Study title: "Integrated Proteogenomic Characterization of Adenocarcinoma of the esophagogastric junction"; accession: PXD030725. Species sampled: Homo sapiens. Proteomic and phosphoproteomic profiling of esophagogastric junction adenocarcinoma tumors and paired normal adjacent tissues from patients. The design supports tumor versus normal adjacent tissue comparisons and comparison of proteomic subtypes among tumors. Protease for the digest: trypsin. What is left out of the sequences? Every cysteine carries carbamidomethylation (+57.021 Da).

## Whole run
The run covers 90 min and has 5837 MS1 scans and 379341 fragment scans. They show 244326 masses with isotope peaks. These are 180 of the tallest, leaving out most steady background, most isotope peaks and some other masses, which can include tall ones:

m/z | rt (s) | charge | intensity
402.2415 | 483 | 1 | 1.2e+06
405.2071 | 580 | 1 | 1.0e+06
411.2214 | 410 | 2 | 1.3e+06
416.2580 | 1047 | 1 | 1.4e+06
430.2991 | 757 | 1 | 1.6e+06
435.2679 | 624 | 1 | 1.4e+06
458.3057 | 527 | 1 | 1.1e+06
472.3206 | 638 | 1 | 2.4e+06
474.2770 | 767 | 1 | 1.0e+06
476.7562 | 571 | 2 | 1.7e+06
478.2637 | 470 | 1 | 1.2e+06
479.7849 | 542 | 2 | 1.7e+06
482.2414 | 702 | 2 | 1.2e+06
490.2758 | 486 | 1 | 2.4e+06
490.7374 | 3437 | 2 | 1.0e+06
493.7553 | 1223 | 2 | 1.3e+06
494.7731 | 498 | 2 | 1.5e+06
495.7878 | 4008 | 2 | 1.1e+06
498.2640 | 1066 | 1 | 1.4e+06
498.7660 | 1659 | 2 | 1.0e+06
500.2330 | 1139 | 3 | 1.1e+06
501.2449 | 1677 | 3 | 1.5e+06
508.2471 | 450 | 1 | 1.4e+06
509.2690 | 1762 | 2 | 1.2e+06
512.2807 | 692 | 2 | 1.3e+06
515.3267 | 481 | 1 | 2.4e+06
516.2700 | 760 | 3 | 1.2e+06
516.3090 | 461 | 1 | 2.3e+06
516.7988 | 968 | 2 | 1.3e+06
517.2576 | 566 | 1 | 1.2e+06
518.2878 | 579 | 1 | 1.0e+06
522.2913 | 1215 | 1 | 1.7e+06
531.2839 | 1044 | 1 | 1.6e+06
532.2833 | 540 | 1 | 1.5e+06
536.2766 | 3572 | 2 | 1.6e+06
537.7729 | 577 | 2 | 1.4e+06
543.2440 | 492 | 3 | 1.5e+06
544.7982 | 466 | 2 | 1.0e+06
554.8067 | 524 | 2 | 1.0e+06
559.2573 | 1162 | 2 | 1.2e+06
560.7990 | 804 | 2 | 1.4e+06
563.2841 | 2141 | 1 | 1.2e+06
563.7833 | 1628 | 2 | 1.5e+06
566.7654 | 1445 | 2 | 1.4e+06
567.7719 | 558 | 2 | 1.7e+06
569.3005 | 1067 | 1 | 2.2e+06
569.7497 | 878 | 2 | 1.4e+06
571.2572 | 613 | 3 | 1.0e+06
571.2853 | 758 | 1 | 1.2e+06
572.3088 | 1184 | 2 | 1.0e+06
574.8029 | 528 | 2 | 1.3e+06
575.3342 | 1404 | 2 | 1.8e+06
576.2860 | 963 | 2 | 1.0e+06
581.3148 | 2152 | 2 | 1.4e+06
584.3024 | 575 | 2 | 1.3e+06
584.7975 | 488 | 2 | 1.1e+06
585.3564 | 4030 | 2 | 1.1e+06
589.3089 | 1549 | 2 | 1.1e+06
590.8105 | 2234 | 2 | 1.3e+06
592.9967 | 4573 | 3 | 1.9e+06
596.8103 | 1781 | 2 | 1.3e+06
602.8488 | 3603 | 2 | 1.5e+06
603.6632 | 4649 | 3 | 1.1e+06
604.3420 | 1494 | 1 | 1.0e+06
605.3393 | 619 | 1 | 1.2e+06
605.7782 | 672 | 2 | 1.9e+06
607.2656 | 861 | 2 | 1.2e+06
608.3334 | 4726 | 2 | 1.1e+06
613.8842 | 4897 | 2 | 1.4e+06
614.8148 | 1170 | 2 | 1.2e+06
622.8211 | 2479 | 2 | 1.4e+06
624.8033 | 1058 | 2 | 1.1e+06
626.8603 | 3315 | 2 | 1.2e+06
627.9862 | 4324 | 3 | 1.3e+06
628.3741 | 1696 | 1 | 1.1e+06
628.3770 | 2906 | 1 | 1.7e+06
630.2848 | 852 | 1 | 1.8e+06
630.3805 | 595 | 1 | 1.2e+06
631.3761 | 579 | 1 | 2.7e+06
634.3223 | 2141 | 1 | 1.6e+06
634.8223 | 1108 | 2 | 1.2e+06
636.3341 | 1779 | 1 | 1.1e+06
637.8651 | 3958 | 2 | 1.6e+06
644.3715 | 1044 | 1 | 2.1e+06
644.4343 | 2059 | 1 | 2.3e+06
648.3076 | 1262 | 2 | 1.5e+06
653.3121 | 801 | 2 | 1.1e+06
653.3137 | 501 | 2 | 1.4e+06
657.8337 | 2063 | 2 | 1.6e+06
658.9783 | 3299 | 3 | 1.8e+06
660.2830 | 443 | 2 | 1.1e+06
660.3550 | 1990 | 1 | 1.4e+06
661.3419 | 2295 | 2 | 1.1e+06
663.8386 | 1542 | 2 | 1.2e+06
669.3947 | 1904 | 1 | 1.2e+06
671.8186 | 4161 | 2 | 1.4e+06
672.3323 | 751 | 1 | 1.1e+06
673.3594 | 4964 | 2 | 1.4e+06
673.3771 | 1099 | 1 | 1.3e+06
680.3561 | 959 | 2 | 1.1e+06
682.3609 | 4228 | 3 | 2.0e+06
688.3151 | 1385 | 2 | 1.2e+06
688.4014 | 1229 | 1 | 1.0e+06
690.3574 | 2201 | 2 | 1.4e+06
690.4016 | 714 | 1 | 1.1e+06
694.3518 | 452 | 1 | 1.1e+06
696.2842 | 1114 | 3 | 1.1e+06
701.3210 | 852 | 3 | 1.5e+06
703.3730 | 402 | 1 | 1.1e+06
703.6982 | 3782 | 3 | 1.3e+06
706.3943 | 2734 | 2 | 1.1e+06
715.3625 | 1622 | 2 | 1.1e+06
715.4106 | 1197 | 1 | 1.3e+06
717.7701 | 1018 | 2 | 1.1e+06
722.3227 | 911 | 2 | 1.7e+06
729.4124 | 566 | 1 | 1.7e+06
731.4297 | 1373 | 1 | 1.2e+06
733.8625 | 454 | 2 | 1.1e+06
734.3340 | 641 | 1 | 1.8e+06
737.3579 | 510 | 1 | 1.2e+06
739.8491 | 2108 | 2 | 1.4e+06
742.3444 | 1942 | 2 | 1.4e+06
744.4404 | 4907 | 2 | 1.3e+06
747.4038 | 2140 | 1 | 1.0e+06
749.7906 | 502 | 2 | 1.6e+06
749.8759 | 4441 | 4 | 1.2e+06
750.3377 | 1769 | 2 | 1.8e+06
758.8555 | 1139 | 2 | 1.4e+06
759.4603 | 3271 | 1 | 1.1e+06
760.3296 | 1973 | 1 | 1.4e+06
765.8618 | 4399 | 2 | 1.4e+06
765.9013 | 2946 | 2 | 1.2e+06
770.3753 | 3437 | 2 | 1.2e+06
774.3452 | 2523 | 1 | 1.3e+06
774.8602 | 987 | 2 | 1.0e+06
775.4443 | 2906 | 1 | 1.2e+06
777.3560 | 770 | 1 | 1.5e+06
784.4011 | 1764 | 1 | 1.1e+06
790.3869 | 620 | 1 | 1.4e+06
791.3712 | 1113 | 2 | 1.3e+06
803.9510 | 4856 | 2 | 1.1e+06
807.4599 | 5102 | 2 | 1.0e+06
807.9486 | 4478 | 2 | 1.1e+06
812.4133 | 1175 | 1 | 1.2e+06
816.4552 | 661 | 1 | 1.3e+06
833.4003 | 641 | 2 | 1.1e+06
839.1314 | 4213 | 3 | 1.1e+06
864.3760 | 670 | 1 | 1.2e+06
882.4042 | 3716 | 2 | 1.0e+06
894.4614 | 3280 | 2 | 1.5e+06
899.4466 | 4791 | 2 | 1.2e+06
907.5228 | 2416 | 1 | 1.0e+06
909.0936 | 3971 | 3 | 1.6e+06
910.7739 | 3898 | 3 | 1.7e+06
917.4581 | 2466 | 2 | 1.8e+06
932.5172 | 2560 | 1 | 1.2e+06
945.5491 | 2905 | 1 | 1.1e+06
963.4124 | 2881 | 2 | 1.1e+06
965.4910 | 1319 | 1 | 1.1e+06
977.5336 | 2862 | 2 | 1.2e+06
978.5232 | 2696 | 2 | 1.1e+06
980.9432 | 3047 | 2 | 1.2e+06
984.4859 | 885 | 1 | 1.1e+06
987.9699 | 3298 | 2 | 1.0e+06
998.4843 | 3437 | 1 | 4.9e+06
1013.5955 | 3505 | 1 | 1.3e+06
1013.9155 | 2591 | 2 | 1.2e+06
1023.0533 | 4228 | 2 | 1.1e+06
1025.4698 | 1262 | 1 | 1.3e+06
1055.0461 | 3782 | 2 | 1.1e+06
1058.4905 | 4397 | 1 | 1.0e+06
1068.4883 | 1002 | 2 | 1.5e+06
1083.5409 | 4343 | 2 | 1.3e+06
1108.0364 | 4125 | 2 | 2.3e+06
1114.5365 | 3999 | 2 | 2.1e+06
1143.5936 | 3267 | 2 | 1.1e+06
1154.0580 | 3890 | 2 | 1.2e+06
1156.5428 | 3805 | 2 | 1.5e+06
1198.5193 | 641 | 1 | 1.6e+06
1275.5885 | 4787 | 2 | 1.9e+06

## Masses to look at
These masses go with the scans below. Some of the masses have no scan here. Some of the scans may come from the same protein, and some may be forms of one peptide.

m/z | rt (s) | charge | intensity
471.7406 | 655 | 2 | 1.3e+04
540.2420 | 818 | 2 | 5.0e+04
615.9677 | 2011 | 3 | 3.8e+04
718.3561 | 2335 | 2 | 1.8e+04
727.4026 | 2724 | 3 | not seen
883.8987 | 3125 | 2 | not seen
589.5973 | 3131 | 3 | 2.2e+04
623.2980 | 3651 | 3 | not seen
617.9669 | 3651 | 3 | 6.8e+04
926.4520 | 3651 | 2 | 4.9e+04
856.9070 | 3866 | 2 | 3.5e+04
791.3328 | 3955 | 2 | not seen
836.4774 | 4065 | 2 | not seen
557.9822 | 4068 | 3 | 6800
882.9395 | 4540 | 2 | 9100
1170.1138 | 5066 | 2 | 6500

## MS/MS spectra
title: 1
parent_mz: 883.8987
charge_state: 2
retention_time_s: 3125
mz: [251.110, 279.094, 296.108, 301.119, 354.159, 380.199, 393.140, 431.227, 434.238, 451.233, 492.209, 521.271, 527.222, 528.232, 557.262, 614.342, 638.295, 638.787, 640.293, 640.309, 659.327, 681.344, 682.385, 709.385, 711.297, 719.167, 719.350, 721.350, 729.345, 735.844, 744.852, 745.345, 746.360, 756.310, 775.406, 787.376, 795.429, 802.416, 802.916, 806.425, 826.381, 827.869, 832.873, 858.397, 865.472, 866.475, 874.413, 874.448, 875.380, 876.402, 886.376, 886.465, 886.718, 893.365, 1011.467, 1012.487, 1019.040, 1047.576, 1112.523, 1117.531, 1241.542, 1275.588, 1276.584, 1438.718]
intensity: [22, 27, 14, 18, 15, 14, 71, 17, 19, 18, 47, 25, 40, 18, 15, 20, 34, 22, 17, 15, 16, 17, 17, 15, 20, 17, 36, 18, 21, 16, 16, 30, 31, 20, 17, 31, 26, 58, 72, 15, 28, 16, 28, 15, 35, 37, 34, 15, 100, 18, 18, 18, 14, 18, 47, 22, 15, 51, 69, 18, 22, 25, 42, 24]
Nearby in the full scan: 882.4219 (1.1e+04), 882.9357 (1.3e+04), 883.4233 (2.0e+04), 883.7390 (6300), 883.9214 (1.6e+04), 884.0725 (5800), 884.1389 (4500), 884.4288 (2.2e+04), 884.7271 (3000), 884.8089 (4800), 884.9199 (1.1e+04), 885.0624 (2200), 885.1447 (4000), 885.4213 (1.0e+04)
Annotation: 527.222 y4 | 640.309 y5 +L | 787.376 y6 +F | 874.413 y7 +S | 1011.467 y8 +H | 1112.523 y9 +T | 1275.588 y10 +Y | 638.295 y10^2 | 744.852 y12^2 +NV | 826.381 y13^2 +Y | 279.094 b2 +DY | 393.140 b3 +N | 492.209 b4 +V | 756.310 b6 +YT | 893.365 b7 +H | 735.844 y12-H2O^2 | 875.380 precursor-NH3^2
Proposed peptide: DYNVYTHSFLCYGK
Reliability: secure
Other contenders: none
From: Ectonucleoside triphosphate diphosphohydrolase 1 (ENTPD1, P49961)

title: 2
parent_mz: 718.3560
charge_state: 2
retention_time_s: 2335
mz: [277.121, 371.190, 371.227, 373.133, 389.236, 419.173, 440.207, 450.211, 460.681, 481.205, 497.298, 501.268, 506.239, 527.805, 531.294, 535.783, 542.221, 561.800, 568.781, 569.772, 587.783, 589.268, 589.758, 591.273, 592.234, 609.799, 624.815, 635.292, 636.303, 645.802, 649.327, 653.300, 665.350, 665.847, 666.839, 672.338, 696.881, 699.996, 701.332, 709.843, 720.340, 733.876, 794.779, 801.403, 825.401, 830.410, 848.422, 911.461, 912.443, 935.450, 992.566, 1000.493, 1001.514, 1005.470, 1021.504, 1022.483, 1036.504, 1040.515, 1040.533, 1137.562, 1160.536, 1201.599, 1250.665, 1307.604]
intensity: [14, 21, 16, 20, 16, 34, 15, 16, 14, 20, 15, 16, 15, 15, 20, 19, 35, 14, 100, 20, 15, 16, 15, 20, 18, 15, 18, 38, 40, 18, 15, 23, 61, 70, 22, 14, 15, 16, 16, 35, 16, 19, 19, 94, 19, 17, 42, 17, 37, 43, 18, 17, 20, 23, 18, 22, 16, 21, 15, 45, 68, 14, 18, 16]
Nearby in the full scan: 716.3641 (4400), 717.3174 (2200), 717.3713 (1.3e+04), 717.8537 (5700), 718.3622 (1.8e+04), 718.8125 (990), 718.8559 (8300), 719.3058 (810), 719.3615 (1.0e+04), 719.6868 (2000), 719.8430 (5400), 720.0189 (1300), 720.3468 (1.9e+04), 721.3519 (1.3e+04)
Annotation: 389.236 y3 +EIK | 801.403 y6 +PWE | 1000.493 y8 +AQ | 1160.536 y9 +C | 1307.604 y10 +F | 635.292 b5 | 371.227 y3-H2O | 911.461 y7-H2O | 912.443 y7-NH3 | 645.802 y10-NH3^2 | 419.173 b3-NH3 | 636.303 b10-H2O^2 | 709.843 precursor-NH3^2 | 542.221 PWEE internal
Proposed peptide: KFCAQPWEEIK
Reliability: secure
Other contenders: none
From: Ectonucleoside triphosphate diphosphohydrolase 1 (ENTPD1, P49961)

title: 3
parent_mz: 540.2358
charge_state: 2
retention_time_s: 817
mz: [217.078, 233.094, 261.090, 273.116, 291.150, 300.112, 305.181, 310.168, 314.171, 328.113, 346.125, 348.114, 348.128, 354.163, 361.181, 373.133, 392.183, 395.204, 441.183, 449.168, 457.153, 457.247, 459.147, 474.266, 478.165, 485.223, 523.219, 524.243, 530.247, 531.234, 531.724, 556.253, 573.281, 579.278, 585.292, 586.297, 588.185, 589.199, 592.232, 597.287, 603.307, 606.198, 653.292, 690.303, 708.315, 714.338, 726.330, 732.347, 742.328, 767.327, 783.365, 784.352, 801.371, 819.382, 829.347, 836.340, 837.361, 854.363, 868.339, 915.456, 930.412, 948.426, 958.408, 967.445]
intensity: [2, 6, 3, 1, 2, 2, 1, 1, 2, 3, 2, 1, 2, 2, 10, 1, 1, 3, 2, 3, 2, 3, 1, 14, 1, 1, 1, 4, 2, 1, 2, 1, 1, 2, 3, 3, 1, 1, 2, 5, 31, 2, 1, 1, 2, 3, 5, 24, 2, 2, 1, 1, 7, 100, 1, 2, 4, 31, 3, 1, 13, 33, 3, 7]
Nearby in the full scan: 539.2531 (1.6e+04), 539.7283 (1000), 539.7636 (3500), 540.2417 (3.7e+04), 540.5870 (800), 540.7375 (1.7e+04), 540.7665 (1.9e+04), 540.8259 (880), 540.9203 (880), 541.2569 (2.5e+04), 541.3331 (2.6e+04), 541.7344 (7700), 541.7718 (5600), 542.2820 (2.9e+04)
Annotation: 361.181 y3 +ADR | 474.266 y4 +L | 603.307 y5 +E | 732.347 y6 +E | 819.382 y7 +S | 948.426 y8 +E | 261.090 b2 +ME | 273.116 y2-NH3 | 585.292 y5-H2O | 714.338 y6-H2O | 801.371 y7-H2O | 930.412 y8-H2O | 233.094 a2 | 531.234 precursor-H2O^2 | 531.724 precursor-NH3^2 | 314.171 ELA internal | 328.113 ESE-H2O internal | 346.125 ESE internal
Proposed peptide: MESEELADR
Reliability: secure
Other contenders: none
From: Ectonucleoside triphosphate diphosphohydrolase 1 (ENTPD1, P49961)
Apparently also in the isolation window: IISNEEGYR/2 at m/z 540.77, with 395.204 y3 | 524.243 y4 | 767.327 y6 | 854.363 y7 | 967.445 y8

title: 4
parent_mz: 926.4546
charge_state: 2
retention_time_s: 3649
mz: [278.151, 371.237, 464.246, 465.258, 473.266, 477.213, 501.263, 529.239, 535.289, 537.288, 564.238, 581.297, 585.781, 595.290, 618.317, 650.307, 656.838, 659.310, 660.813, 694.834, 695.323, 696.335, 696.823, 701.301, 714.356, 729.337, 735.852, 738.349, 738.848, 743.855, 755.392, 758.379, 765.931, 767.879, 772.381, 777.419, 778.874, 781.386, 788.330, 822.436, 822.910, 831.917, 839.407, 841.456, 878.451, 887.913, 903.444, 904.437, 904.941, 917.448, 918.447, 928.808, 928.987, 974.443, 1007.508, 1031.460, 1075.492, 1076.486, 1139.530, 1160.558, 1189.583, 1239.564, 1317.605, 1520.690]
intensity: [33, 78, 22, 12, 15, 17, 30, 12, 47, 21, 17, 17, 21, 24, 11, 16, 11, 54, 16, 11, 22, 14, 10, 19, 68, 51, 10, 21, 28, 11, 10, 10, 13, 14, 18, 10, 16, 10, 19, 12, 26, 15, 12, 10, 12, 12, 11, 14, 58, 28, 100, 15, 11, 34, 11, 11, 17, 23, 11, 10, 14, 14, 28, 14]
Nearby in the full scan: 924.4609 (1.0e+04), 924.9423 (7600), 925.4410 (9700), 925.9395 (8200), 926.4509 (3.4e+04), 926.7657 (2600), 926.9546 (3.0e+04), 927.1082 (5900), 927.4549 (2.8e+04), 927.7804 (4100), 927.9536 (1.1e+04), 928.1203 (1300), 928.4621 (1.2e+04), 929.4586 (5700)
Annotation: 278.151 y2 +MK | 464.246 y4 +SV | 535.289 y5 +A | 777.419 y7 +IE | 878.451 y8 +T | 1007.508 y9 +E | 371.237 b3 +TIR | 714.356 b6 +PMD | 974.443 b8 +ME | 1075.492 b9 +T | 1317.605 b11 +IE | 659.310 b11^2 | 694.834 b12^2 +A | 738.349 b13^2 +S | 529.239 b9-H2O^2 | 585.781 b10-H2O^2 | 650.307 b11-H2O^2 | 729.337 b13-H2O^2 | 778.874 b14-H2O^2 | 917.448 precursor-H2O^2 | 738.848 b13^2 isotope
Proposed peptide: TIRPMDMETIEASVMK
Reliability: secure
Other contenders: none
From: Pyruvate dehydrogenase E1 component subunit beta, mitochondrial (PDHB, P11177)

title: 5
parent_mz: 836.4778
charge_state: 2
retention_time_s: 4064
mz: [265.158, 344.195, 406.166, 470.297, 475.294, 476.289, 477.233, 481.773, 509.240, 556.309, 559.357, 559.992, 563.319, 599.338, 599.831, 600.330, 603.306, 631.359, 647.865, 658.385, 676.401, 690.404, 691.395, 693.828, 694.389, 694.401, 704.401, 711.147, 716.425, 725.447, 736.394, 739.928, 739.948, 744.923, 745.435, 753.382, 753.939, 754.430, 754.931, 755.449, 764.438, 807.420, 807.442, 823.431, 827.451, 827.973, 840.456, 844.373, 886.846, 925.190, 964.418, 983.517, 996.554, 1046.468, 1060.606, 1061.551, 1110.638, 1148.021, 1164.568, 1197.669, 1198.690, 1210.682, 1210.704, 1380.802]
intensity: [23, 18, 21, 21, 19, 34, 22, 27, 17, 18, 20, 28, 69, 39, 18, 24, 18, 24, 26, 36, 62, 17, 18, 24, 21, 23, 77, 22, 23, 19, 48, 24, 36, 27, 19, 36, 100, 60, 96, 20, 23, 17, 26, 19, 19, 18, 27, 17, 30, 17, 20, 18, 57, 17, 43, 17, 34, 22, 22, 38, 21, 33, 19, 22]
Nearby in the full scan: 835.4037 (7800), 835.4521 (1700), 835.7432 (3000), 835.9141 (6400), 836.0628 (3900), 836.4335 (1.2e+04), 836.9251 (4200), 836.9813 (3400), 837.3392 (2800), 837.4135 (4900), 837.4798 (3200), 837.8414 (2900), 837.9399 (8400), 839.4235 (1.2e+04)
Annotation: 265.158 y2 +VF | 475.294 y4 +PL | 840.456 y7 +EVH | 996.554 y9 +GV | 1210.682 y11 +TL | 1380.802 y13 +VA | 563.319 b5 | 676.401 b6 +L | 1060.606 b10 | 1197.669 b11 +H | 599.338 b11^2 | 647.865 b12^2 +P | 704.401 b13^2 +L | 753.939 b14^2 +V | 658.385 b6-H2O | 744.923 b14-H2O^2 | 745.435 b14-NH3^2 | 827.973 precursor-NH3^2
Proposed peptide: KYVATLGVEVHPLVF
Reliability: secure
Other contenders: none
From: GTP-binding nuclear protein Ran (RAN, P62826)

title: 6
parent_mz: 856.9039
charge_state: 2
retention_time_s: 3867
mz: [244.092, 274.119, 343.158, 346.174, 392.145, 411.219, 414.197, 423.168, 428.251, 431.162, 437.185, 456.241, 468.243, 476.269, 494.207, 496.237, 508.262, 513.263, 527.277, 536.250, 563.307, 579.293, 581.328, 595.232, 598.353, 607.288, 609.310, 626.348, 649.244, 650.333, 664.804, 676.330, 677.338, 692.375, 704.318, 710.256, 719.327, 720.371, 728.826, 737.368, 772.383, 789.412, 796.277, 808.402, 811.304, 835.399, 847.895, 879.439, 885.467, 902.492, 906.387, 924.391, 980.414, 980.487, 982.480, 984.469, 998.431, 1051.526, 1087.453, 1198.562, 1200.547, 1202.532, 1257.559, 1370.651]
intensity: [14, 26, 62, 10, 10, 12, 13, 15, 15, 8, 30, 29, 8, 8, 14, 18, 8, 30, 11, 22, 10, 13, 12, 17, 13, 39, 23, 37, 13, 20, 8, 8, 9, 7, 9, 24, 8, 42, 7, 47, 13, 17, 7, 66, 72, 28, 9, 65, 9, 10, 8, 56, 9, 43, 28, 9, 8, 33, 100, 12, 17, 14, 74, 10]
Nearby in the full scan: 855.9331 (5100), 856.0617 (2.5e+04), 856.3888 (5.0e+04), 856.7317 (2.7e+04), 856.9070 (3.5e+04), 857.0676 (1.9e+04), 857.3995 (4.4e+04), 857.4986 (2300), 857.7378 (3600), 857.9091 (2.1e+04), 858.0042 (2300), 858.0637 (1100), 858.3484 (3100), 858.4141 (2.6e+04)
Annotation: 595.232 y4 | 710.256 y5 +D | 811.304 y6 +T | 924.391 y7 +L | 1087.453 y8 +Y | 1200.547 y9 +I | 1257.559 y10 +G | 1370.651 y11 +I | 343.158 b3 +VNE | 456.241 b4 +I | 513.263 b5 +G | 626.348 b6 +I | 789.412 b7 +Y | 902.492 b8 +L | 906.387 y7-H2O | 496.237 b5-NH3 | 772.383 b7-NH3 | 885.467 b8-NH3 | 428.251 a4 | 598.353 a6 | 847.895 precursor-H2O^2 | 244.092 NE internal | 414.197 NEIG internal
Proposed peptide: VNEIGIYLTDCMER
Reliability: secure
Other contenders: none
From: Ectonucleoside triphosphate diphosphohydrolase 1 (ENTPD1, P49961)
Apparently also in the isolation window: LCYVALDFEQEM[Oxidation]ATAASSSSLEK/3 at m/z 856.06, with 274.119 b2 | 437.185 b3 | 476.269 y4 | 536.250 b4 | 607.288 b5 | 650.333 y6 | 720.371 b6 | 737.368 y7 | 808.402 y8 | 835.399 b7 | 879.439 y9 | 980.487 y10 | 1051.526 y11 | 1198.562 y12

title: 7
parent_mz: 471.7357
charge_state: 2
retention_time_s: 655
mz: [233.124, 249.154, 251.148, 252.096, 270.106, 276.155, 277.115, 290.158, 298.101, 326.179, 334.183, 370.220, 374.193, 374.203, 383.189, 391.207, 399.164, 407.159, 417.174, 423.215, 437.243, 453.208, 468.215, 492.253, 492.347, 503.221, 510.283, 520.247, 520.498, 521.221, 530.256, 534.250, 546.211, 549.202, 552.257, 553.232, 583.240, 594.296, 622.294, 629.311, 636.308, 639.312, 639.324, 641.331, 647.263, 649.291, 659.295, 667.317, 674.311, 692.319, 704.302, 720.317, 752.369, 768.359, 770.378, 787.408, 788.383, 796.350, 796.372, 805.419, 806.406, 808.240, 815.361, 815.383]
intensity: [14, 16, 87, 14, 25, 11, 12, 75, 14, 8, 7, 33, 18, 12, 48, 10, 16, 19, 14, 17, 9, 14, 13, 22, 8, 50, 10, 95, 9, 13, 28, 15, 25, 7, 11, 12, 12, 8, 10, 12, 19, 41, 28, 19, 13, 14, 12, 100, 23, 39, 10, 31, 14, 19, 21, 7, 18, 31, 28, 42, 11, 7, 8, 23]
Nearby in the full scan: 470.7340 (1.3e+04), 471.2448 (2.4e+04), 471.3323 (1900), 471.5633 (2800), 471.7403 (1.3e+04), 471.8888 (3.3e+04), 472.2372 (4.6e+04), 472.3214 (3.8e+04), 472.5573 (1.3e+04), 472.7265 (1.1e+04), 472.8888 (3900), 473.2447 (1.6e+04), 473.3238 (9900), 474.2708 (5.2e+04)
Annotation: 276.155 y2 +EK | 423.215 y3 +F | 552.257 y4 +E | 692.319 y6 +T[Dehydrated]G | 805.419 y7 +L | 251.148 b2 +HL | 334.183 b3 +T[Dehydrated] | 391.207 b4 +G | 520.247 b5 +E | 667.317 b6 +F | 796.372 b7 +E | 534.250 y4-H2O | 674.311 y6-H2O | 787.408 y7-H2O | 788.383 y7-NH3 | 492.253 a5 | 639.324 a6 | 768.359 a7 | 252.096 T[Dehydrated]GE-H2O internal | 270.106 T[Dehydrated]GE internal | 383.189 LT[Dehydrated]GE internal | 417.174 T[Dehydrated]GEF internal
Proposed peptide: HLT[Dehydrated]GEFEK
Reliability: favoured
Other contenders: HLTGE[Dehydrated]FEK, outside chance
Too few site-determining ions to place the modification firmly.
From: GTP-binding nuclear protein Ran (RAN, P62826)

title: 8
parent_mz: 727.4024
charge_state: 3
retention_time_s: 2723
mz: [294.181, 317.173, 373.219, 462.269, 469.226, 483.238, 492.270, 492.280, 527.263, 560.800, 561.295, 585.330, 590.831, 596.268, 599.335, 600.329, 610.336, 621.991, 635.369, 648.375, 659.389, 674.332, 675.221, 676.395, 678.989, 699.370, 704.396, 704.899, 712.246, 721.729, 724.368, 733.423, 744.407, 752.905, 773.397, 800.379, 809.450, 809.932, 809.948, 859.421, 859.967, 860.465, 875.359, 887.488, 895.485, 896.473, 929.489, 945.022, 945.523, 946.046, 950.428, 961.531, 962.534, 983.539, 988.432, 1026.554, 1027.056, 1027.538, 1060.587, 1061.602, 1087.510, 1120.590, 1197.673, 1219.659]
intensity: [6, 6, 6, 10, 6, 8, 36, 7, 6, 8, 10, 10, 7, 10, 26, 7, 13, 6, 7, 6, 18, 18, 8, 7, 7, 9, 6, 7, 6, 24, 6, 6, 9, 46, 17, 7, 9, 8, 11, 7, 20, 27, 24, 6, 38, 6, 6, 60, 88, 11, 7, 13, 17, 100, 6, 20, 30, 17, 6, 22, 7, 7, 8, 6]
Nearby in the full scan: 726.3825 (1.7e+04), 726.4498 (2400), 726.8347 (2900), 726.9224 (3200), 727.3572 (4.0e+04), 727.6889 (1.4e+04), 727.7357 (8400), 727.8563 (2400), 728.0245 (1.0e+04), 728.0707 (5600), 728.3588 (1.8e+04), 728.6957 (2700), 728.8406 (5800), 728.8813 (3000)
Relative to scan 5, the neutral mass is about 508.24 Da heavier. Recurring here: that scan's b6, b10, b11, b11^2 and b13^2. Moved by the same mass: scan 5's y2 to 773.397 (y6 here), y4 to 983.539 (y8 here).
Annotation: 527.263 y4 | 674.332 y5 +F | 773.397 y6 +V | 983.539 y8 +PL | 492.270 y8^2 | 1120.590 y9 +H | 560.800 y9^2 | 1219.659 y10 +V | 610.336 y10^2 | 752.905 y13^2 +GVE | 809.450 y14^2 +L | 859.967 y15^2 +T | 895.485 y16^2 +A | 945.022 y17^2 +V | 1026.554 y18^2 +Y | 462.269 b4 | 676.395 b6 +TL | 733.423 b7 +G | 961.531 b9 +VE | 1060.587 b10 +V | 1197.673 b11 +H | 599.335 b11^2 | 704.396 b13^2 +PL | 373.219 b3-H2O | 659.389 b6-NH3 | 590.831 b11-NH3^2 | 887.488 b16-NH3^2 | 721.729 precursor-NH3^3 | 704.899 b13^2 isotope | 809.948 y14^2 isotope | 860.465 y15^2 isotope | 945.523 y17^2 isotope | 1027.056 y18^2 isotope
Proposed peptide: KYVATLGVEVHPLVFHTNR
Reliability: secure
Other contenders: none
From: GTP-binding nuclear protein Ran (RAN, P62826)

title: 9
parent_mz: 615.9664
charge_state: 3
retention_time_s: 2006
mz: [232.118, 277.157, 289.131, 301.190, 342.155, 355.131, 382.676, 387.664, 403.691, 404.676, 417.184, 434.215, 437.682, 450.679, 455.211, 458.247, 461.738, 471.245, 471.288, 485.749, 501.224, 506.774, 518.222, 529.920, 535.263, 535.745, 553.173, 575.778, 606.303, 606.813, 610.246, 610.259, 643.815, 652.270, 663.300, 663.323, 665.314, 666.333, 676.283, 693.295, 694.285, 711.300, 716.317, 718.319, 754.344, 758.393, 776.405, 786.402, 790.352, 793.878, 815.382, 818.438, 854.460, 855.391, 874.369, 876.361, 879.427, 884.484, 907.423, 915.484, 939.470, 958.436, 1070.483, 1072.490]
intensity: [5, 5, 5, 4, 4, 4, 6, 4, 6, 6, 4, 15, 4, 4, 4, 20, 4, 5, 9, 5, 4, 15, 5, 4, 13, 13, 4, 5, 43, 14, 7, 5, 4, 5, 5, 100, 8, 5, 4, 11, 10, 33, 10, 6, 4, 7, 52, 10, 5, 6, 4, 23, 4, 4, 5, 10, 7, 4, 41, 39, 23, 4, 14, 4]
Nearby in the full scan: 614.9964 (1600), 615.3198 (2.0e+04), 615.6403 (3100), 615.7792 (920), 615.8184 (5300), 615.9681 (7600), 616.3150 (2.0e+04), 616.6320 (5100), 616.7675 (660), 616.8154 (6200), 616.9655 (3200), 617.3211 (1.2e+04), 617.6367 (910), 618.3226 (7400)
Annotation: 434.215 y4 | 535.263 y5 +T | 606.303 y6 +A | 663.323 y7 +G | 776.405 y8 +L | 939.470 y9 +Y | 610.259 b5 | 711.300 b6 +T | 404.676 b7^2 +P | 907.423 b8 +V | 1070.483 b9 +Y | 535.745 b9^2 | 289.131 y2-NH3 | 417.184 y4-NH3 | 758.393 y8-H2O | 693.295 b6-H2O | 694.285 b6-NH3 | 790.352 b7-H2O | 879.427 a8
Proposed peptide: SQHQETPVYLGATAGMR
Reliability: secure
Other contenders: none
From: Ectonucleoside triphosphate diphosphohydrolase 1 (ENTPD1, P49961)

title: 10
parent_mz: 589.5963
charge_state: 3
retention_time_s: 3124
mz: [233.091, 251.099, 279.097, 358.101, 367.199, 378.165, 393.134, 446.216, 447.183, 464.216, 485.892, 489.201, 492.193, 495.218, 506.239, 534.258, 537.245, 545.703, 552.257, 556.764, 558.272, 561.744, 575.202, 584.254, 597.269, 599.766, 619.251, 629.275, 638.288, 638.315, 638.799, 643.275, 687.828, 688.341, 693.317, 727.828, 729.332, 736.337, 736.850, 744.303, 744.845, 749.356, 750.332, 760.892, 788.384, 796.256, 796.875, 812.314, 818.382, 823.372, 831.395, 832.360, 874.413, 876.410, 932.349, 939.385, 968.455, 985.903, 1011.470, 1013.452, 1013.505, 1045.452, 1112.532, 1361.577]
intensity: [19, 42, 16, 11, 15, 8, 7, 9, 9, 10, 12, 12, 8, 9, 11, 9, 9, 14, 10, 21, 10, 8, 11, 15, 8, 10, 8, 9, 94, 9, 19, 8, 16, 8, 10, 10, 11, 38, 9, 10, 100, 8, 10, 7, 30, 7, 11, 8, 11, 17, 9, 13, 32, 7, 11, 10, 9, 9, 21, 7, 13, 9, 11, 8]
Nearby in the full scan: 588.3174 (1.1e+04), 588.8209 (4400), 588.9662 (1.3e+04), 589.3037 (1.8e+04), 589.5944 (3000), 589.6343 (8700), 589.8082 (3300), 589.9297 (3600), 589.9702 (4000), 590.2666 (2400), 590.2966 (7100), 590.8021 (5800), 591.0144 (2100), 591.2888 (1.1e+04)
The same neutral mass as scan 1, in a different charge state and at about the same time. Shared peaks include scan 1's b2, b3, y7, y8, y9, y10^2 and y12^2.
Annotation: 367.199 y3 +YGK | 874.413 y7 | 1011.470 y8 +H | 506.239 y8^2 | 1112.532 y9 +T | 556.764 y9^2 | 638.288 y10^2 +Y | 687.828 y11^2 +V | 744.845 y12^2 +N | 279.097 b2 +DY | 393.134 b3 +N | 736.337 y12-NH3^2 | 251.099 a2 | 584.254 FLCY internal
Proposed peptide: DYNVYTHSFLCYGK
Reliability: secure
Other contenders: none
From: Ectonucleoside triphosphate diphosphohydrolase 1 (ENTPD1, P49961)

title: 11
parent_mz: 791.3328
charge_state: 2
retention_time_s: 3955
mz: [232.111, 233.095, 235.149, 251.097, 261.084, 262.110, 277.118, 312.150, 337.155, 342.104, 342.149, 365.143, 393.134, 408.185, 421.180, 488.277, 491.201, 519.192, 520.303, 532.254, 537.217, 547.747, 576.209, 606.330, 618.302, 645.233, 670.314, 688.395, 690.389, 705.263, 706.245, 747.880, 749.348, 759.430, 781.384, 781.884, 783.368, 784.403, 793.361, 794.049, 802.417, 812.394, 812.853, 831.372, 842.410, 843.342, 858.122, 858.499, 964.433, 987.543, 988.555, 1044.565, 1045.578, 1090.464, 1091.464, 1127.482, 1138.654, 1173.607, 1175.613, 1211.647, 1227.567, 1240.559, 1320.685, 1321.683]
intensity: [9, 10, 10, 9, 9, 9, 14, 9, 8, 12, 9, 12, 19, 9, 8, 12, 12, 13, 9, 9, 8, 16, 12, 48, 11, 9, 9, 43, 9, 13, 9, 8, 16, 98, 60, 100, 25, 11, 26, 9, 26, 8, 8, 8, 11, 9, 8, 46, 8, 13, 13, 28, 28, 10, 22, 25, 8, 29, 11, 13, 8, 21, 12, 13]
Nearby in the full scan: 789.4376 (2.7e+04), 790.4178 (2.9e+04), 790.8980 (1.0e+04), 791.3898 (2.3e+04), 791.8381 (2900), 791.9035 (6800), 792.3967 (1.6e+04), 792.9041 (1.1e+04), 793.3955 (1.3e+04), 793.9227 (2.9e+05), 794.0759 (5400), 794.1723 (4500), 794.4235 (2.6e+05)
Annotation: 1090.464 y8 | 393.134 b3 +DYN | 1127.482 b9 | 1240.559 b10 +L | 261.084 b2-H2O | 365.143 a3
Proposed peptide: DYNVYTHSFLCY
Reliability: uncertain
Other contenders: none
From: Ectonucleoside triphosphate diphosphohydrolase 1 (ENTPD1, P49961), if the peptide is right

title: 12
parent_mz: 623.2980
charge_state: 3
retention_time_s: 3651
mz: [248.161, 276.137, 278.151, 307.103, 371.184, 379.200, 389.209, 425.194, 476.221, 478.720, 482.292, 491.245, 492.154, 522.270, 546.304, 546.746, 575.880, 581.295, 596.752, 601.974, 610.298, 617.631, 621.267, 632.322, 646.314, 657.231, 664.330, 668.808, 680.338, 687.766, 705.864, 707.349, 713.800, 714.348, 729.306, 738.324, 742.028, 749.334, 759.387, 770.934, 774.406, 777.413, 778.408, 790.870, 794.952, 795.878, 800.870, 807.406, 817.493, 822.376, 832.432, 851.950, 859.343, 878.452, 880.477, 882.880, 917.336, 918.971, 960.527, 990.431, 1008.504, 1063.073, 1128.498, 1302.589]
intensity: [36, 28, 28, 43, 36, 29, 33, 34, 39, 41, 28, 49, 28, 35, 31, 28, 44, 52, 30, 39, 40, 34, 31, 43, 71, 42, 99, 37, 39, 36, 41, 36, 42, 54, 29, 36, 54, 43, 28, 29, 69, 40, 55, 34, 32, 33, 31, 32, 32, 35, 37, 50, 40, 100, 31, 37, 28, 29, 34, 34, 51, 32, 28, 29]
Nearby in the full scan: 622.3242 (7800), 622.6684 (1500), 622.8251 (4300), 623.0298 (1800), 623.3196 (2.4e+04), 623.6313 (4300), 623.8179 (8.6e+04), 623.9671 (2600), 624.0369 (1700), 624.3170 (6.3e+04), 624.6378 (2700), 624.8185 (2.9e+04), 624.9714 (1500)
Against scan 4, the neutral mass is about 15.98 Da heavier. Shared peaks include scan 4's b6, y2, y7 and y8. Shifted by that mass: that scan's b8 to 990.431.
Annotation: 278.151 y2 +MK | 664.330 y6 | 777.413 y7 +I | 389.209 y7^2 | 878.452 y8 +T | 749.334 y13^2 | 714.348 b6 | 990.431 b8 +M[Oxidation]E | 795.878 b14^2 | 646.314 y6-H2O | 617.631 precursor-NH3^3
Proposed peptide: TIRPMDM[Oxidation]ETIEASVMK
Reliability: probable
Other contenders: none
From: Pyruvate dehydrogenase E1 component subunit beta, mitochondrial (PDHB, P11177)

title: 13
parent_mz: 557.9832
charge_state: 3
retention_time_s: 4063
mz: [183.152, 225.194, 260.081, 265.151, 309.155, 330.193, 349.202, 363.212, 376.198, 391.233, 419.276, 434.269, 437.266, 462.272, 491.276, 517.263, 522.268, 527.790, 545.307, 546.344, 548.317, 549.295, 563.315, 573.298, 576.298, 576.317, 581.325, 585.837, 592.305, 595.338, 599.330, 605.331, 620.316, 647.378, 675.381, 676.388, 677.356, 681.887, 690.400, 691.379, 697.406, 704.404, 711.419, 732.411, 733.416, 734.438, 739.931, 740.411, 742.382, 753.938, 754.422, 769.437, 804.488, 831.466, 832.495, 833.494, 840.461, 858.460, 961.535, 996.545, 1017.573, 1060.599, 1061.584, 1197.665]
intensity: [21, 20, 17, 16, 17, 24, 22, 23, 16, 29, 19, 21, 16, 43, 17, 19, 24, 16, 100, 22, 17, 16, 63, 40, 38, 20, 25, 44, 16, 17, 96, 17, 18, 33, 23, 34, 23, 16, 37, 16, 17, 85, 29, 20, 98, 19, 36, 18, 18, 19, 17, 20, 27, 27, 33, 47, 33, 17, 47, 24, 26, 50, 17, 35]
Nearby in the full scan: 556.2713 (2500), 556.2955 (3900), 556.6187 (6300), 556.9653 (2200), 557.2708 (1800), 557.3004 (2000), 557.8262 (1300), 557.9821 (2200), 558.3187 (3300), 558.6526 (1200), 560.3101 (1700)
Same neutral mass as scan 5, in a different charge state and at about the same time. The peaks in common include that scan's b10, b11, b11^2, b13^2, b14^2, y2, y7 and y9.
Annotation: 265.151 y2 +VF | 711.419 y6 | 840.461 y7 +E | 996.545 y9 +GV | 391.233 b3 +KYV | 462.272 b4 +A | 563.315 b5 +T | 733.416 b7 +LG | 832.495 b8 +V | 961.535 b9 +E | 1060.599 b10 +V | 1197.665 b11 +H | 599.330 b11^2 | 704.404 b13^2 +PL | 753.938 b14^2 +V | 681.887 y13-H2O^2 | 545.307 b5-H2O | 330.193 b6-NH3^2
Proposed peptide: KYVATLGVEVHPLVF
Reliability: secure
Other contenders: none
From: GTP-binding nuclear protein Ran (RAN, P62826)

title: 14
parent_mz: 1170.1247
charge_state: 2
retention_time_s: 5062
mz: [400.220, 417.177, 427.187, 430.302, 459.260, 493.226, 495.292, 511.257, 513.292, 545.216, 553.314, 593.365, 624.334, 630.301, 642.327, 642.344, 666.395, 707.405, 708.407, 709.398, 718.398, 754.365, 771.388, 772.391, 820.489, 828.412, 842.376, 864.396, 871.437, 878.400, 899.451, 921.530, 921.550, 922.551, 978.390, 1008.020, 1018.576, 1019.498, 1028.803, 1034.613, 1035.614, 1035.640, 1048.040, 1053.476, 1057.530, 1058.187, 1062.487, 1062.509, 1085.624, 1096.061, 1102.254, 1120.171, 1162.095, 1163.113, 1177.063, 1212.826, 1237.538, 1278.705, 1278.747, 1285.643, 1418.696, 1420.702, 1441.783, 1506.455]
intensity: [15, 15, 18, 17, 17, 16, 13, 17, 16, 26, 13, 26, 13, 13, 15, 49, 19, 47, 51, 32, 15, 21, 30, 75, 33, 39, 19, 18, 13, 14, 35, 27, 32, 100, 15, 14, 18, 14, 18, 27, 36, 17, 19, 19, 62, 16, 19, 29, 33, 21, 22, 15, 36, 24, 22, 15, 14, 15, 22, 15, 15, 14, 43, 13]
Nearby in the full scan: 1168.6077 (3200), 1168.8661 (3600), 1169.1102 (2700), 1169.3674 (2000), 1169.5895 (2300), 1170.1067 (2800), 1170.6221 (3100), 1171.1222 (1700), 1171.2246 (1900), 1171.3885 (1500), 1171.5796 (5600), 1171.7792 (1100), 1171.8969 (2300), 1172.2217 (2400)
Annotation: 430.302 y4 | 593.365 y5 +Y | 707.405 y6 +N | 820.489 y7 +I | 921.550 y8 +T | 1034.613 y9 +I | 642.344 b6 | 771.388 b7 +E | 828.412 b8 +G | 899.451 b9 +A | 1062.509 b10 +Y | 1418.696 b13 +GWI | 1048.040 y19-H2O^2 | 495.292 b5-H2O | 624.334 b6-H2O | 754.365 b7-NH3 | 400.220 ITGQ internal
Proposed peptide: IITGQEEGAYGWITINYLLGK
Reliability: secure
Other contenders: none
From: Ectonucleoside triphosphate diphosphohydrolase 1 (ENTPD1, P49961)

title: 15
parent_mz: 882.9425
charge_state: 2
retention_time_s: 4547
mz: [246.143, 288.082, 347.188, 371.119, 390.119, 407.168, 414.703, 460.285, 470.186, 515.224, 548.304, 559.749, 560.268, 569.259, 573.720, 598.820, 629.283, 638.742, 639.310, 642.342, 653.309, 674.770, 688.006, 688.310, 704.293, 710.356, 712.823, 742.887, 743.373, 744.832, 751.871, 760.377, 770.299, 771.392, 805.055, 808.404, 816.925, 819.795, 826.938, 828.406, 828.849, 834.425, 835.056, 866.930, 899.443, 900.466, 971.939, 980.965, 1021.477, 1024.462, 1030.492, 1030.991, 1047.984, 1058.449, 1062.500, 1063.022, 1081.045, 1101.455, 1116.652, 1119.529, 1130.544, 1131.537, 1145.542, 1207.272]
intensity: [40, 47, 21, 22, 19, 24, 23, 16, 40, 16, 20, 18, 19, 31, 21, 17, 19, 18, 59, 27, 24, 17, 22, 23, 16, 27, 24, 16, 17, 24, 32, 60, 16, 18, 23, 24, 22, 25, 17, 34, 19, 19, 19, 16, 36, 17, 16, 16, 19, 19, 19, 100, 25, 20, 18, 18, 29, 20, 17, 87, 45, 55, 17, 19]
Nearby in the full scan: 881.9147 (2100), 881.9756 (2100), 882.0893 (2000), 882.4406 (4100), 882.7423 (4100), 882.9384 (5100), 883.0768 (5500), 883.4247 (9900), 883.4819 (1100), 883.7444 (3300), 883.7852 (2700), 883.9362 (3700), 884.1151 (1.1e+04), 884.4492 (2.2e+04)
Relative to scan 14, the neutral mass is about 574.36 Da lighter. Shared peaks include scan 14's b6, b7, b8, b9 and b10. Shifted by that mass: scan 14's y8 to 347.188 (y3 here).
Annotation: 246.143 y2 +IN | 347.188 y3 +T | 460.285 y4 +I | 642.342 b6 | 771.392 b7 +E | 828.406 b8 +G | 899.443 b9 +A | 1062.500 b10 +Y | 1119.529 b11 +G
Proposed peptide: IITGQEEGAYGWITIN
Reliability: secure
Other contenders: none
From: Ectonucleoside triphosphate diphosphohydrolase 1 (ENTPD1, P49961)

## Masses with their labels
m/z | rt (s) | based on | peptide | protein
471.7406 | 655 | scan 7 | HLT[Dehydrated]GEFEK (site uncertain) | RAN
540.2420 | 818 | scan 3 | MESEELADR | ENTPD1
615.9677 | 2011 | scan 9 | SQHQETPVYLGATAGMR | ENTPD1
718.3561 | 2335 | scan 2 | KFCAQPWEEIK | ENTPD1
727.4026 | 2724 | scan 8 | KYVATLGVEVHPLVFHTNR | RAN
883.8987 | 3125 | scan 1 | DYNVYTHSFLCYGK | ENTPD1
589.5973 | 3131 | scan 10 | DYNVYTHSFLCYGK | ENTPD1
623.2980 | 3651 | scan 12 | TIRPMDM[Oxidation]ETIEASVMK | PDHB
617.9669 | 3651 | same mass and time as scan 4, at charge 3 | TIRPMDMETIEASVMK | PDHB
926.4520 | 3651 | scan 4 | TIRPMDMETIEASVMK | PDHB
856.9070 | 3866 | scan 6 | VNEIGIYLTDCMER | ENTPD1
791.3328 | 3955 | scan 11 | DYNVYTHSFLCY (uncertain) | ENTPD1, if the peptide is right
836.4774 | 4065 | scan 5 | KYVATLGVEVHPLVF | RAN
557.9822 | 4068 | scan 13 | KYVATLGVEVHPLVF | RAN
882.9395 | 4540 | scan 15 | IITGQEEGAYGWITIN | ENTPD1
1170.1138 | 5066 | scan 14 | IITGQEEGAYGWITINYLLGK | ENTPD1

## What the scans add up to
- Scans 1, 2, 3, 6, 9, 10, 14 and 15: 7 peptides of Ectonucleoside triphosphate diphosphohydrolase 1 (ENTPD1, P49961). These scans cover residues 98-111, 119-135, 139-147, 168-188, 245-258 and 388-398 of its 510 residues. Scan 11 may belong here too.
- Scans 5, 7, 8 and 13: 3 peptides of GTP-binding nuclear protein Ran (RAN, P62826). These scans cover residues 30-56 of its 216 residues.